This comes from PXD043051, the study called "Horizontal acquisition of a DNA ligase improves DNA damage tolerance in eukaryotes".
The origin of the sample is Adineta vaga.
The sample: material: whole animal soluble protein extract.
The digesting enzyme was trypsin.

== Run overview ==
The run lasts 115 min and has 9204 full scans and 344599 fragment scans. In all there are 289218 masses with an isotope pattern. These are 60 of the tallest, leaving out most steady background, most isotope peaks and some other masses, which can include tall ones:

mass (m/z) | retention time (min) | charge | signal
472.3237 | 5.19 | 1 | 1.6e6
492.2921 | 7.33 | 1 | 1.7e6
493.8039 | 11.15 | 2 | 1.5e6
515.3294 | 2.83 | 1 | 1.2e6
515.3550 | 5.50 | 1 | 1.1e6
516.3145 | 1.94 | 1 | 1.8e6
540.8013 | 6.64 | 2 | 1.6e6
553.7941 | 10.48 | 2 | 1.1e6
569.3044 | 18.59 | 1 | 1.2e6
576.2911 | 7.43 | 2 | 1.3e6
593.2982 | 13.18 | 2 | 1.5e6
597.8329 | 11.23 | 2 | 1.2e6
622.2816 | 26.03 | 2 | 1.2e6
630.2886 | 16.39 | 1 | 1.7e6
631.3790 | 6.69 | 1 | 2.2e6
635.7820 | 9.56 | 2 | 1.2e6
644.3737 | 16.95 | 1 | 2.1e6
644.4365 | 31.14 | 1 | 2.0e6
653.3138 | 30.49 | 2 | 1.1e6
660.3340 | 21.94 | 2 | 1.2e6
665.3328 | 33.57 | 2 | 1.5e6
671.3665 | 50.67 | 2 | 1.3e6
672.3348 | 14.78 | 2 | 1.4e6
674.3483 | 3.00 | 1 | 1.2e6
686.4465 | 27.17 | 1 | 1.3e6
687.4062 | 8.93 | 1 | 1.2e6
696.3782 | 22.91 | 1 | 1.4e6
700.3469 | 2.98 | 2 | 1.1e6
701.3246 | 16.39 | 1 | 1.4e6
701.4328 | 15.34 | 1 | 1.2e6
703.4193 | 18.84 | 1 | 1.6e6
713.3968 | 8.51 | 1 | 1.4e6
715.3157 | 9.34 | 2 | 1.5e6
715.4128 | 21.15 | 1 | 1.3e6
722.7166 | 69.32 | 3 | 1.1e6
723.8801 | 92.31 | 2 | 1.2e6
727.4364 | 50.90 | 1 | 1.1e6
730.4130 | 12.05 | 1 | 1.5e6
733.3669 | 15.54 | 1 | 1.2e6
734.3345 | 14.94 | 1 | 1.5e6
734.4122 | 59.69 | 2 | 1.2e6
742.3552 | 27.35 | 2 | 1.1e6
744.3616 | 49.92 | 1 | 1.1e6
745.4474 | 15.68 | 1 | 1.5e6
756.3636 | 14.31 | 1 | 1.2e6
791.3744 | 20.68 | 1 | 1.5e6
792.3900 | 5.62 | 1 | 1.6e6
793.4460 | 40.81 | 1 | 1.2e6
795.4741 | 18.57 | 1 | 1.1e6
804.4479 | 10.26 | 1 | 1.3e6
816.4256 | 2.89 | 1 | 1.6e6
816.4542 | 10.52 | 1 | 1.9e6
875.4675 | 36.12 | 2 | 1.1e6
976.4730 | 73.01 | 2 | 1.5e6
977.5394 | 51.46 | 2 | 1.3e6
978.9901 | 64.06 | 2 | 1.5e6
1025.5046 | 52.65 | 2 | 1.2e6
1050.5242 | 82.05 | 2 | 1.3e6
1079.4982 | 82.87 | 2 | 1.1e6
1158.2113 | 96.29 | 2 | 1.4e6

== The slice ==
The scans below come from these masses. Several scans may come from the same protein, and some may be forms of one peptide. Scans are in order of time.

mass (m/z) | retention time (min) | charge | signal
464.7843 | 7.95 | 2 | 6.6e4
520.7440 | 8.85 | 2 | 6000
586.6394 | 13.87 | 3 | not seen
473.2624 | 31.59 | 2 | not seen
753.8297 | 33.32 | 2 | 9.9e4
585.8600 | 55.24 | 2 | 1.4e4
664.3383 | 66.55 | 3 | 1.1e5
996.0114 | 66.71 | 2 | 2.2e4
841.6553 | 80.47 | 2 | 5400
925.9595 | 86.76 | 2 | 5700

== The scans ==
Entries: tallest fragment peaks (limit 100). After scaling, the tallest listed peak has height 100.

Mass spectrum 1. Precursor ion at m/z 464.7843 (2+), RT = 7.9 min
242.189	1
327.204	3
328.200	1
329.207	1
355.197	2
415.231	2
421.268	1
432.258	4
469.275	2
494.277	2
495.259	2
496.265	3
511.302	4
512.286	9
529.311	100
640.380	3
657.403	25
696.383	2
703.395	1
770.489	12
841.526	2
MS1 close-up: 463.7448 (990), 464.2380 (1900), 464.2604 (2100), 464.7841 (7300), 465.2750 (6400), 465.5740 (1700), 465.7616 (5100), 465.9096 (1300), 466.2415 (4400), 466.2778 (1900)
Candidates:
* SALKPSGIR, probability 0.99
Source protein: Serine hydroxymethyltransferase (XAT740_LOCUS30530, A0A815G1X6, Adineta ricciae)
Peak labels:
y4: 432.258
y5: 529.311
y6: 657.403
y6^2: 329.207
y7: 770.489
y8: 841.526
y8^2: 421.268
y3-17: 328.200
y4-17: 415.231
y5-18: 511.302
y5-17: 512.286
y6-17: 640.380
int(LK): 242.189
int(PSGI): 355.197

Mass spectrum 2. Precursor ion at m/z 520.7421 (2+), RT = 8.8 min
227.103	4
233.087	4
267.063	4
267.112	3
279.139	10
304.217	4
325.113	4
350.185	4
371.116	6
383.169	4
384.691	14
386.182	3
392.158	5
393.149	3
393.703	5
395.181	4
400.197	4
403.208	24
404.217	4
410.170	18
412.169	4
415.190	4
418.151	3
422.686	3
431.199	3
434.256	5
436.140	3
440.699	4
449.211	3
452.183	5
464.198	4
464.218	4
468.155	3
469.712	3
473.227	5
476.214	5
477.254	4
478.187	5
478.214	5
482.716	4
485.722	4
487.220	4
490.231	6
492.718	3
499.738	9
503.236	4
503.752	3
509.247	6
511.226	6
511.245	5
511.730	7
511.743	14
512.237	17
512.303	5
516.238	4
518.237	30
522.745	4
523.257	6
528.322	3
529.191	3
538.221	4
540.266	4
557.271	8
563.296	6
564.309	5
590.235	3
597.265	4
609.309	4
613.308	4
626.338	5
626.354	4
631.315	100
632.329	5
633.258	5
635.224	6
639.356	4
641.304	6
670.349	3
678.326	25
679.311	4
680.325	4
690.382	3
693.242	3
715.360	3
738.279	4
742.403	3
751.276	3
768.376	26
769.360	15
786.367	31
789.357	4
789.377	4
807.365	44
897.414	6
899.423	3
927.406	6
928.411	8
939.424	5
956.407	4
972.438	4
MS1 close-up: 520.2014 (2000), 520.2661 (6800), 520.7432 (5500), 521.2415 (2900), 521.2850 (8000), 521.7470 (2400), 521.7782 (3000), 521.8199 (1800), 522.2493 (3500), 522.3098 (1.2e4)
Candidates:
* [+42.0106]-TEHIDNNR, probability 0.98
Source protein: Globin-sensor domain-containing protein (KXQ929_LOCUS6955, A0A818Q7V7, Adineta steineri)
Peak labels:
y3: 403.208
y4: 518.237
y5: 631.315
y6: 768.376
y6^2: 384.691
y7: 897.414
y7^2: 449.211
b3: 410.170
b4: 523.257
y3-17: 386.182
y5-18: 613.308
y7-17^2: 440.699
b3-18: 392.158
precursor-18^2: 511.730
precursor-17^2: 512.237

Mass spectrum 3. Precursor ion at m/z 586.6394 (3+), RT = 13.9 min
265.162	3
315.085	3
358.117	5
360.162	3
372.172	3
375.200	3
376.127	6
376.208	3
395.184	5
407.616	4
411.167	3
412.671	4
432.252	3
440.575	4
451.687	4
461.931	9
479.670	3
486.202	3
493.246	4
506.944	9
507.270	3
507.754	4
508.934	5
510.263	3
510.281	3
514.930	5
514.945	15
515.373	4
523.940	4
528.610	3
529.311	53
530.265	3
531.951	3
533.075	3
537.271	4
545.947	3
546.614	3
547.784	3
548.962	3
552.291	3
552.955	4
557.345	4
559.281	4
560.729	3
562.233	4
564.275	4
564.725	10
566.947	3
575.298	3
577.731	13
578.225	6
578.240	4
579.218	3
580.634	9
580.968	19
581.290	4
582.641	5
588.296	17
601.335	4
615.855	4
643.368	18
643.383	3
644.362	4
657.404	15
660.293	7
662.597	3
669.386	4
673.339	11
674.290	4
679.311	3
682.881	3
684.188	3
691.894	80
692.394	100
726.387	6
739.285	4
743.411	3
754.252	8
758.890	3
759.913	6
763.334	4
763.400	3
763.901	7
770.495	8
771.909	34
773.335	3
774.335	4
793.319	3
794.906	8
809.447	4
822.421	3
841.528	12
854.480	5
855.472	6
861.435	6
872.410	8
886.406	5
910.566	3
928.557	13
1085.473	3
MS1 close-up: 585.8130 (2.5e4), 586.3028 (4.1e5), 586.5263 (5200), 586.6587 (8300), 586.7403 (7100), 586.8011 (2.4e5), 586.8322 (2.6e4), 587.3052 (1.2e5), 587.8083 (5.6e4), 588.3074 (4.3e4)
Against scan 1, the neutral mass is about 829.34 Da heavier. Recurring here: that scan's y4, y5, y6, y7 and y8.
Candidates:
* NTC[+57.0215]PGDK[+57.0215]SALKPSGIR, probability 0.75
* anything else, probability 0.25
Source protein: Serine hydroxymethyltransferase (XAT740_LOCUS30530, A0A815G1X6, Adineta ricciae), if the peptide is right
Peak labels:
y4: 432.252
y5: 529.311
y5^2: 265.162
y6: 657.404
y7: 770.495
y8: 841.528
y9: 928.557
y10^2: 557.345
y12^2: 643.368
y13^2: 691.894
y14^2: 771.909
y14^3: 514.945
y15^2: 822.421
b3: 376.127
y13-18^2: 682.881
y14-17^2: 763.400
b3-18: 358.117
b9-17^2: 486.202
precursor-18^3: 580.634
precursor-17^3: 580.968
y13^2 M+1: 692.394

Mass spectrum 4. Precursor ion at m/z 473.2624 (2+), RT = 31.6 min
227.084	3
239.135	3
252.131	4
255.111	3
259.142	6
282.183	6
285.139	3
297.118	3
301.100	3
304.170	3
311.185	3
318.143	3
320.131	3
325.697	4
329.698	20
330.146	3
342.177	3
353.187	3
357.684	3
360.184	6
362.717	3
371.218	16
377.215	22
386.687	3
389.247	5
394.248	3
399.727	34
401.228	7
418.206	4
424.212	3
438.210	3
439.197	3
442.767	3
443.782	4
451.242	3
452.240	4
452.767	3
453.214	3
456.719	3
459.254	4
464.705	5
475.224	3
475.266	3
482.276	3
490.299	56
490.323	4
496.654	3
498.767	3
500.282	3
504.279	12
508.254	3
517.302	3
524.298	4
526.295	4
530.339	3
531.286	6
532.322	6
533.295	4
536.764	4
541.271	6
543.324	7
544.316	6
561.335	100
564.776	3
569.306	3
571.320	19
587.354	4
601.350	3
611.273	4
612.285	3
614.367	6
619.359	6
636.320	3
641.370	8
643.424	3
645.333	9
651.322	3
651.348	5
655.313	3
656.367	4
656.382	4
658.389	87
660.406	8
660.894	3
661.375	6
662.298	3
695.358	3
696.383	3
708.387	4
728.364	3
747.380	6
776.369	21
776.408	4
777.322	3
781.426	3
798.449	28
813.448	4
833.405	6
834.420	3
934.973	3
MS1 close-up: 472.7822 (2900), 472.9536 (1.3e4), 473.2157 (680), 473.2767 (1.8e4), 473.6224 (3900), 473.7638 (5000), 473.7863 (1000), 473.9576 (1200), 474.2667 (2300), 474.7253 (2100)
Candidates:
* FGT[-18.0106]PALTTR, probability 0.90
Source protein: Serine hydroxymethyltransferase (XAT740_LOCUS30530, A0A815G1X6, Adineta ricciae)
Peak labels:
y3: 377.215
y4: 490.299
y5: 561.335
y6: 658.389
y6^2: 329.698
y7^2: 371.218
y8: 798.449
y8^2: 399.727
b6: 569.306
y2-17: 259.142
y3-17: 360.184
y5-18: 543.324
y8-17: 781.426
b5-18: 438.210
int(PAL): 282.183

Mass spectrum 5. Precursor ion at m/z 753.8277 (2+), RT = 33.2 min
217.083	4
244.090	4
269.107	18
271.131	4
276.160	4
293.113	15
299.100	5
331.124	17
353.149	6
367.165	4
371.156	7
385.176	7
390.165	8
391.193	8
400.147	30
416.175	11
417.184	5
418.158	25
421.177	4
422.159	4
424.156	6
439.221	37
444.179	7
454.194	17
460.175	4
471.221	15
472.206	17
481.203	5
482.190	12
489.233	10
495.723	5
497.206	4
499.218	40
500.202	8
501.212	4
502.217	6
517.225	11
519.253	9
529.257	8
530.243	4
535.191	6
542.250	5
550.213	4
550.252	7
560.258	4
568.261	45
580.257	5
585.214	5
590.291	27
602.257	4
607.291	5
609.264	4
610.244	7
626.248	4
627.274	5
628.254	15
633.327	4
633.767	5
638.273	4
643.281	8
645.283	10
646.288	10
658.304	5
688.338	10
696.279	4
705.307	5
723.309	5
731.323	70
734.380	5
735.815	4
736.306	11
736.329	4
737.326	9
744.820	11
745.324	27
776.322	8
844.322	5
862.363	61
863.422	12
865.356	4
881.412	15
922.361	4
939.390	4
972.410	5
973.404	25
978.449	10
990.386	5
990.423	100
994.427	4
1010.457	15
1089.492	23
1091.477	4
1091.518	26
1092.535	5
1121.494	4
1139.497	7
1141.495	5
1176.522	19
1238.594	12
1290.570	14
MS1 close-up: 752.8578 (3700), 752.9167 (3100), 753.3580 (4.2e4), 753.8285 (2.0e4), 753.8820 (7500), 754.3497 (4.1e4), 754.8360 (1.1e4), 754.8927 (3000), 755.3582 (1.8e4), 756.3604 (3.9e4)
Candidates: none found

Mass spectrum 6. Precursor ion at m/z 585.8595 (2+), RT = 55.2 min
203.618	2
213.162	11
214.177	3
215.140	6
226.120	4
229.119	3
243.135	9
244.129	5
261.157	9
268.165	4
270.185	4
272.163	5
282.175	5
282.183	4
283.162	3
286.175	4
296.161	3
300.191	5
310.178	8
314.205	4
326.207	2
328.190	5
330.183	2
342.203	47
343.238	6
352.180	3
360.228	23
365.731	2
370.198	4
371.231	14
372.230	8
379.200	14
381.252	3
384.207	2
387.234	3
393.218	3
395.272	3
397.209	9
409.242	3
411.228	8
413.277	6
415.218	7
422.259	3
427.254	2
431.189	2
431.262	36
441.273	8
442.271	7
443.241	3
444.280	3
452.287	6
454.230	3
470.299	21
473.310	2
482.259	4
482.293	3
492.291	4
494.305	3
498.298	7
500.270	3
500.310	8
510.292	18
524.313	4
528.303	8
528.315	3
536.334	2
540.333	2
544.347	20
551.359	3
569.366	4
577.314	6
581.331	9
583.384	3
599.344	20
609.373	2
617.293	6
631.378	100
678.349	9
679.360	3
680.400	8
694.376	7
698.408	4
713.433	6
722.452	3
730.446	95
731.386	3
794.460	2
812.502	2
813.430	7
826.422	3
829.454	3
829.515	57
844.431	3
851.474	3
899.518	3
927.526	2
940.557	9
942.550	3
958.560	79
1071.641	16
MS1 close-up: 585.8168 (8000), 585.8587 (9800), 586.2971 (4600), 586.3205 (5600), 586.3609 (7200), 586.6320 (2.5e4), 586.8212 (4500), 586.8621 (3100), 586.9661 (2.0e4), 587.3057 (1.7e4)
Candidates:
* VLEVVSIAVNK, probability 0.99
Source protein: Serine hydroxymethyltransferase (XAT740_LOCUS30530, A0A815G1X6, Adineta ricciae)
Peak labels:
y2: 261.157
y3: 360.228
y4: 431.262
y5: 544.347
y6: 631.378
y7: 730.446
y7^2: 365.731
y8: 829.515
y9: 958.560
y10: 1071.641
y10^2: 536.334
b2: 213.162
b3: 342.203
b4: 441.273
b5: 540.333
y2-17: 244.129
y8-17: 812.502
y9-18: 940.557
b7-18: 722.452
a3: 314.205
a4: 413.277
int(LE-28): 215.140
int(EV): 229.119
int(LE): 243.135
int(VVS-18): 268.165
int(SIA): 272.163
int(VSI-18): 282.183
int(VVS): 286.175
int(VSI): 300.191
int(EVV-18): 310.178
int(EVV): 328.190
int(VSIA): 371.231
int(EVVS): 415.218

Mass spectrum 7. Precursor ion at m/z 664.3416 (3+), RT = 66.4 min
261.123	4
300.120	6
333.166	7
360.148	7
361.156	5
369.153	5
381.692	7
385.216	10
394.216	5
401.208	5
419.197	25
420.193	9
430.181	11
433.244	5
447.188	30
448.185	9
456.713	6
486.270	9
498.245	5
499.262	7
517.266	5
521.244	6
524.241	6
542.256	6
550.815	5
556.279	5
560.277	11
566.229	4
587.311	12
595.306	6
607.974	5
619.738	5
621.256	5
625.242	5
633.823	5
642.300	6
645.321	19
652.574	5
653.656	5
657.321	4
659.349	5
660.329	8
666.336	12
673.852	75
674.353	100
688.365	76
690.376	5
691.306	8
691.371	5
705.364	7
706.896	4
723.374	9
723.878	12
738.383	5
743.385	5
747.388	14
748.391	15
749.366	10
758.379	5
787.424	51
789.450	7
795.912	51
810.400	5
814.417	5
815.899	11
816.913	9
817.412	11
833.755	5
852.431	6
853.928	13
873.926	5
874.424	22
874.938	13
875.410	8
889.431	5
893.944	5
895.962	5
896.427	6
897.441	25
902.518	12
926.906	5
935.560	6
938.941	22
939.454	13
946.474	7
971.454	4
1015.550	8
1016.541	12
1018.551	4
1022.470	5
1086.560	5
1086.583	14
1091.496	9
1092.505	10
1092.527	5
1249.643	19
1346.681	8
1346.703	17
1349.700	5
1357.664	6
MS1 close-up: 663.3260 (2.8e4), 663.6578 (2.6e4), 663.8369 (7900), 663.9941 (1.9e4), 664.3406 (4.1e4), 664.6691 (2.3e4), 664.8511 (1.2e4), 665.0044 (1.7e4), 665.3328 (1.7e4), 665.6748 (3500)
Candidates: no reliable match

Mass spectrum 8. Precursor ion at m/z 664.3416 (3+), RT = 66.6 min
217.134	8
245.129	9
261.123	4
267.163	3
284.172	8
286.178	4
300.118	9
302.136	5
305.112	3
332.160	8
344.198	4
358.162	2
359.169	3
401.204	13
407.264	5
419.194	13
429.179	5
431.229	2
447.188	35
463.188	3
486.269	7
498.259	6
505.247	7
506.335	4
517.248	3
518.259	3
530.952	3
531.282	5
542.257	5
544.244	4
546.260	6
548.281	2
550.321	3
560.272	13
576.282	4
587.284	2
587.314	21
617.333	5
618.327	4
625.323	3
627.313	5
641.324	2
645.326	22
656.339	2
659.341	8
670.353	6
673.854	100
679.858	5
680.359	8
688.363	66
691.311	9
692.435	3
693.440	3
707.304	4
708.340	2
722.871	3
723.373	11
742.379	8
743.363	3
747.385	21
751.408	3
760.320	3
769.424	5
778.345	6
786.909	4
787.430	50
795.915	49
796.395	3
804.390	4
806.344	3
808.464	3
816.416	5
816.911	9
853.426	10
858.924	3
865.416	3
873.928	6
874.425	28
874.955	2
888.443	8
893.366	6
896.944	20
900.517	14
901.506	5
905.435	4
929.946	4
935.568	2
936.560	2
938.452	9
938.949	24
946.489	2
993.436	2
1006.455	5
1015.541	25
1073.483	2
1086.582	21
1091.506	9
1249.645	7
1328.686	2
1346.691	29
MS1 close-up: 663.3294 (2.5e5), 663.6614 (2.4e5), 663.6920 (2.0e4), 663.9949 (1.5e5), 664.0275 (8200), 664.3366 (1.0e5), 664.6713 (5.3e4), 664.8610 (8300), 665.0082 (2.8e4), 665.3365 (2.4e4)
Candidates: none found

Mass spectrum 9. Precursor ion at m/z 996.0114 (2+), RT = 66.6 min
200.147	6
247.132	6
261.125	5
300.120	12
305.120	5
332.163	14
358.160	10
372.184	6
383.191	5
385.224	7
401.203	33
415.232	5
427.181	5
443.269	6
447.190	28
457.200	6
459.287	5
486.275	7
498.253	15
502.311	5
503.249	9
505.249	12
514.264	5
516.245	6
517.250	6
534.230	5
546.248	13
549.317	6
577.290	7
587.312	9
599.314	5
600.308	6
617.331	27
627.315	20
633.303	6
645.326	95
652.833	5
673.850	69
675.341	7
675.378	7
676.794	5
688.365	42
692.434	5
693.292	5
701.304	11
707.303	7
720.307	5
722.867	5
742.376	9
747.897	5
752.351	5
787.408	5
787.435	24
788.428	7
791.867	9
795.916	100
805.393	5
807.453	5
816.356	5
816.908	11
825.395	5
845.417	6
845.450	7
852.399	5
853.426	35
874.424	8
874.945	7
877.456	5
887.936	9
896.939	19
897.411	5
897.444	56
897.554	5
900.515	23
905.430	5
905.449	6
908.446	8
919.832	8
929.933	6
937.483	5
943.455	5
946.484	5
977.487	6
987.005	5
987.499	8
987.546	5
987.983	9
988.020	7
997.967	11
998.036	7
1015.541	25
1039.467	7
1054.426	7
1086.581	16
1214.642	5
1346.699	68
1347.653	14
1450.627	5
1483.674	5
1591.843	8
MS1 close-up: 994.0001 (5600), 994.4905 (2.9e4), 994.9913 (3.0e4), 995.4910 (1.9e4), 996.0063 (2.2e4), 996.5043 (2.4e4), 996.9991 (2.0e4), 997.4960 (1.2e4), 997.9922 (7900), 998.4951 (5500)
Candidates: not identified

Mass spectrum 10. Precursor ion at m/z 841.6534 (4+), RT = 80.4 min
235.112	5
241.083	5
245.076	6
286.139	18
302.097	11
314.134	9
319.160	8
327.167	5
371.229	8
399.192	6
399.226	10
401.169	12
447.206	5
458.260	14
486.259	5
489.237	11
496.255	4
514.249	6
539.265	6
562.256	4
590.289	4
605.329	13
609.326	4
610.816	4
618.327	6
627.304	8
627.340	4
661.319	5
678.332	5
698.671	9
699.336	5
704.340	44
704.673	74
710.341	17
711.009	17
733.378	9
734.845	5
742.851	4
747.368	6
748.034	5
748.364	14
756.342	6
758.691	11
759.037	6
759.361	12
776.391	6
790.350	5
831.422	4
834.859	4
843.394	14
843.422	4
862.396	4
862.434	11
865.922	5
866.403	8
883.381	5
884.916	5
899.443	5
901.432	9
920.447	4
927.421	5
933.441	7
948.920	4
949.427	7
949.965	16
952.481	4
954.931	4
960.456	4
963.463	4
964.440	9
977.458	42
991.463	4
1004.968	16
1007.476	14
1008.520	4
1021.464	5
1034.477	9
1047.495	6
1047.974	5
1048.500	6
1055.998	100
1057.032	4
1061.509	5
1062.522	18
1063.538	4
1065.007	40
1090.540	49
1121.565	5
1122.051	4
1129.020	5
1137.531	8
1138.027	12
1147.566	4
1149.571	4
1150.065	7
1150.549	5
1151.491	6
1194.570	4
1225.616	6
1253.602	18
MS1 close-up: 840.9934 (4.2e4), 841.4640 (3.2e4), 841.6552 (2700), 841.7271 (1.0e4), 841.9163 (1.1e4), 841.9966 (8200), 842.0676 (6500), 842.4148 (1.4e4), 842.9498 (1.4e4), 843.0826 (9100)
Candidates:
* KSELFQEDLYPDTLAEEHAITADEWIDGK, probability 0.75
* anything else, probability 0.25
Peak labels:
y3: 319.160
y5: 618.327
y6: 747.368
y7: 862.396
y8: 933.441
y9: 1034.477
y10: 1147.566
y12^2: 678.332
y13^2: 742.851
y15^3: 562.256
y16^2: 899.443
y17^2: 949.965
y18^2: 1007.476
y19^2: 1055.998
y19^3: 704.340
y20^2: 1137.531
y20^3: 758.691
b4: 458.260
b5: 605.329
b6: 733.378
b7: 862.434
b8: 977.458
b8^2: 489.237
b9: 1090.540
b10: 1253.602
b10^2: 627.304
b17^2: 1004.968
y19-17^2: 1047.495
y20-17^2: 1129.020
b3-18: 327.167
b18-17^2: 1065.007
a10: 1225.616
int(ED): 245.076
int(IDG): 286.139
int(PDT): 314.134
y19^3 M+1: 704.673
y20^2 M+1: 1138.027

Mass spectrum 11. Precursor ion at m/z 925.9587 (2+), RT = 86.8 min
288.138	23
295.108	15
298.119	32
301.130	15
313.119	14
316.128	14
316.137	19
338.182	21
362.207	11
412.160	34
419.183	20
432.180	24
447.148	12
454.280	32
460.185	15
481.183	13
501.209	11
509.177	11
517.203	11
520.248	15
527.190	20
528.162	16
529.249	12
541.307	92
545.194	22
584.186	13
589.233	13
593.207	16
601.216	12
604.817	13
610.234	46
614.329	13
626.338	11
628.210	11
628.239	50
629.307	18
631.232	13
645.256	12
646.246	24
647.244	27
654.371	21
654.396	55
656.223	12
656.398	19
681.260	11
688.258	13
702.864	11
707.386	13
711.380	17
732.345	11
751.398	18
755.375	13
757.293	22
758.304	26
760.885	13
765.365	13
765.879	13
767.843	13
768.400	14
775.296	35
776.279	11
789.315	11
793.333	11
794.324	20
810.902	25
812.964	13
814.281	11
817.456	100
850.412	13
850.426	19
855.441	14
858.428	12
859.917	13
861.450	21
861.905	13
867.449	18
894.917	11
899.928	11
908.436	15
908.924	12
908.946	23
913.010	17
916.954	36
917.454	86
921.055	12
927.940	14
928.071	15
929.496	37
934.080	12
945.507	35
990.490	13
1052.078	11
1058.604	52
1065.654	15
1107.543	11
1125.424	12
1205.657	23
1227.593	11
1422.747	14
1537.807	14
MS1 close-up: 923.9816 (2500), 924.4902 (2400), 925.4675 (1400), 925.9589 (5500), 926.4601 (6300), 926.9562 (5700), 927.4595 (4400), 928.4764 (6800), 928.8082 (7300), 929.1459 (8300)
Candidates:
* EWNDTFLQYLSHIGK, probability 0.99
Source protein: Globin-sensor domain-containing protein (KXQ929_LOCUS6955, A0A818Q7V7, Adineta steineri)
Peak labels:
y4: 454.280
y5: 541.307
y6: 654.396
y7: 817.456
y8: 945.507
y9: 1058.604
y10: 1205.657
y12^2: 711.380
y13^2: 768.400
y14^2: 861.450
b2: 316.128
b4: 545.194
b5: 646.246
b12^2: 767.843
y12-17^2: 702.864
b2-18: 298.119
b3-18: 412.160
b4-18: 527.190
b5-18: 628.239
b6-18: 775.296
b6-17: 776.279
a2: 288.138
a4: 517.203
precursor-18^2: 916.954
precursor-17^2: 917.454
int(WN): 301.130
int(LSH): 338.182
int(TFL): 362.207

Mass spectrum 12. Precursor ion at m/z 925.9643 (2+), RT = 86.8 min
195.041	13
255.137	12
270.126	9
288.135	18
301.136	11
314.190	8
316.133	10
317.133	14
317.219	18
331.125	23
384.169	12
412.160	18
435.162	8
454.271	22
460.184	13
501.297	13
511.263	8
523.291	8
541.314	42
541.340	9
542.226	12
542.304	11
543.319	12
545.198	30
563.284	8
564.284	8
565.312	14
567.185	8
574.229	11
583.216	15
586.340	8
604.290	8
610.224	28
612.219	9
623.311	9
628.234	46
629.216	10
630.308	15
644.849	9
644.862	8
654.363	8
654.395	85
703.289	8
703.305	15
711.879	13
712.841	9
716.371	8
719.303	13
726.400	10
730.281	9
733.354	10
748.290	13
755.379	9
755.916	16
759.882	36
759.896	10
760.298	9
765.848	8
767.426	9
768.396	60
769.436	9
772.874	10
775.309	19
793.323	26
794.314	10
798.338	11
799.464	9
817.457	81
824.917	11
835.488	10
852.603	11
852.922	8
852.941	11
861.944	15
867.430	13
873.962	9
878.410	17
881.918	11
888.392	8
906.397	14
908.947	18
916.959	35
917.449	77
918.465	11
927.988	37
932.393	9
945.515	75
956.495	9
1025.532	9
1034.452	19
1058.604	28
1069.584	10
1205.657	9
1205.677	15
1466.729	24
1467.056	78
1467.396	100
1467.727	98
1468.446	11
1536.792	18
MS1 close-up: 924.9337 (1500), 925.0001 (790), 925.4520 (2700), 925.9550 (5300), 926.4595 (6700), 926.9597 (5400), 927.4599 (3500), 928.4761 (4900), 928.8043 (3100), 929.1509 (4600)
The same precursor as scan 11 and at about the same time. The peaks in common include scan 11's y4, y5, y6, y7, y8, y9, y10 and y13^2.
Candidates:
* EWNDTFLQYLSHIGK, probability 0.99
Source protein: Globin-sensor domain-containing protein (KXQ929_LOCUS6955, A0A818Q7V7, Adineta steineri)
Peak labels:
y3: 317.219
y4: 454.271
y5: 541.314
y6: 654.395
y7: 817.457
y8: 945.515
y9: 1058.604
y10: 1205.677
y13^2: 768.396
b2: 316.133
b4: 545.198
b6: 793.323
b7: 906.397
b8: 1034.452
y5-18: 523.291
y11-18^2: 644.862
y13-17^2: 759.882
y14-17^2: 852.922
b3-18: 412.160
b5-18: 628.234
b5-17: 629.216
b6-18: 775.309
b7-18: 888.392
a2: 288.135
a7: 878.410
precursor-18^2: 916.959
precursor-17^2: 917.449
int(NDT): 331.125

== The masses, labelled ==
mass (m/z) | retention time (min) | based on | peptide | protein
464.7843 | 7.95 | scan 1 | SALKPSGIR | Serine hydroxymethyltransferase (A0A815G1X6)
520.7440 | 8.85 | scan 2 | [+42.0106]-TEHIDNNR | Globin-sensor domain-containing protein (A0A818Q7V7)
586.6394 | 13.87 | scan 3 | NTC[+57.0215]PGDK[+57.0215]SALKPSGIR (uncertain) | Serine hydroxymethyltransferase (A0A815G1X6), if the peptide is right
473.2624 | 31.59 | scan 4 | FGT[-18.0106]PALTTR | Serine hydroxymethyltransferase (A0A815G1X6)
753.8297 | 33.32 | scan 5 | no label | -
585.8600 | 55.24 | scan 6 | VLEVVSIAVNK | Serine hydroxymethyltransferase (A0A815G1X6)
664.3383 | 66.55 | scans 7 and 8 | no label | -
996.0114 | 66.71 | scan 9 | no label | -
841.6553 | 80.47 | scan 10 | KSELFQEDLYPDTLAEEHAITADEWIDGK (uncertain) | -
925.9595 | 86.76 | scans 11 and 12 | EWNDTFLQYLSHIGK | Globin-sensor domain-containing protein (A0A818Q7V7)

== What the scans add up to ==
- Scans 1, 4 and 6: 3 peptides of Serine hydroxymethyltransferase (XAT740_LOCUS30530, A0A815G1X6, Adineta ricciae). These scans cover residues 368-378 and 386-403 of its 474 residues. Scan 3 may belong here too.
- Scans 2, 11 and 12: 2 peptides of Globin-sensor domain-containing protein (KXQ929_LOCUS6955, A0A818Q7V7, Adineta steineri). These scans cover residues 2-9 and 111-125 of its 214 residues.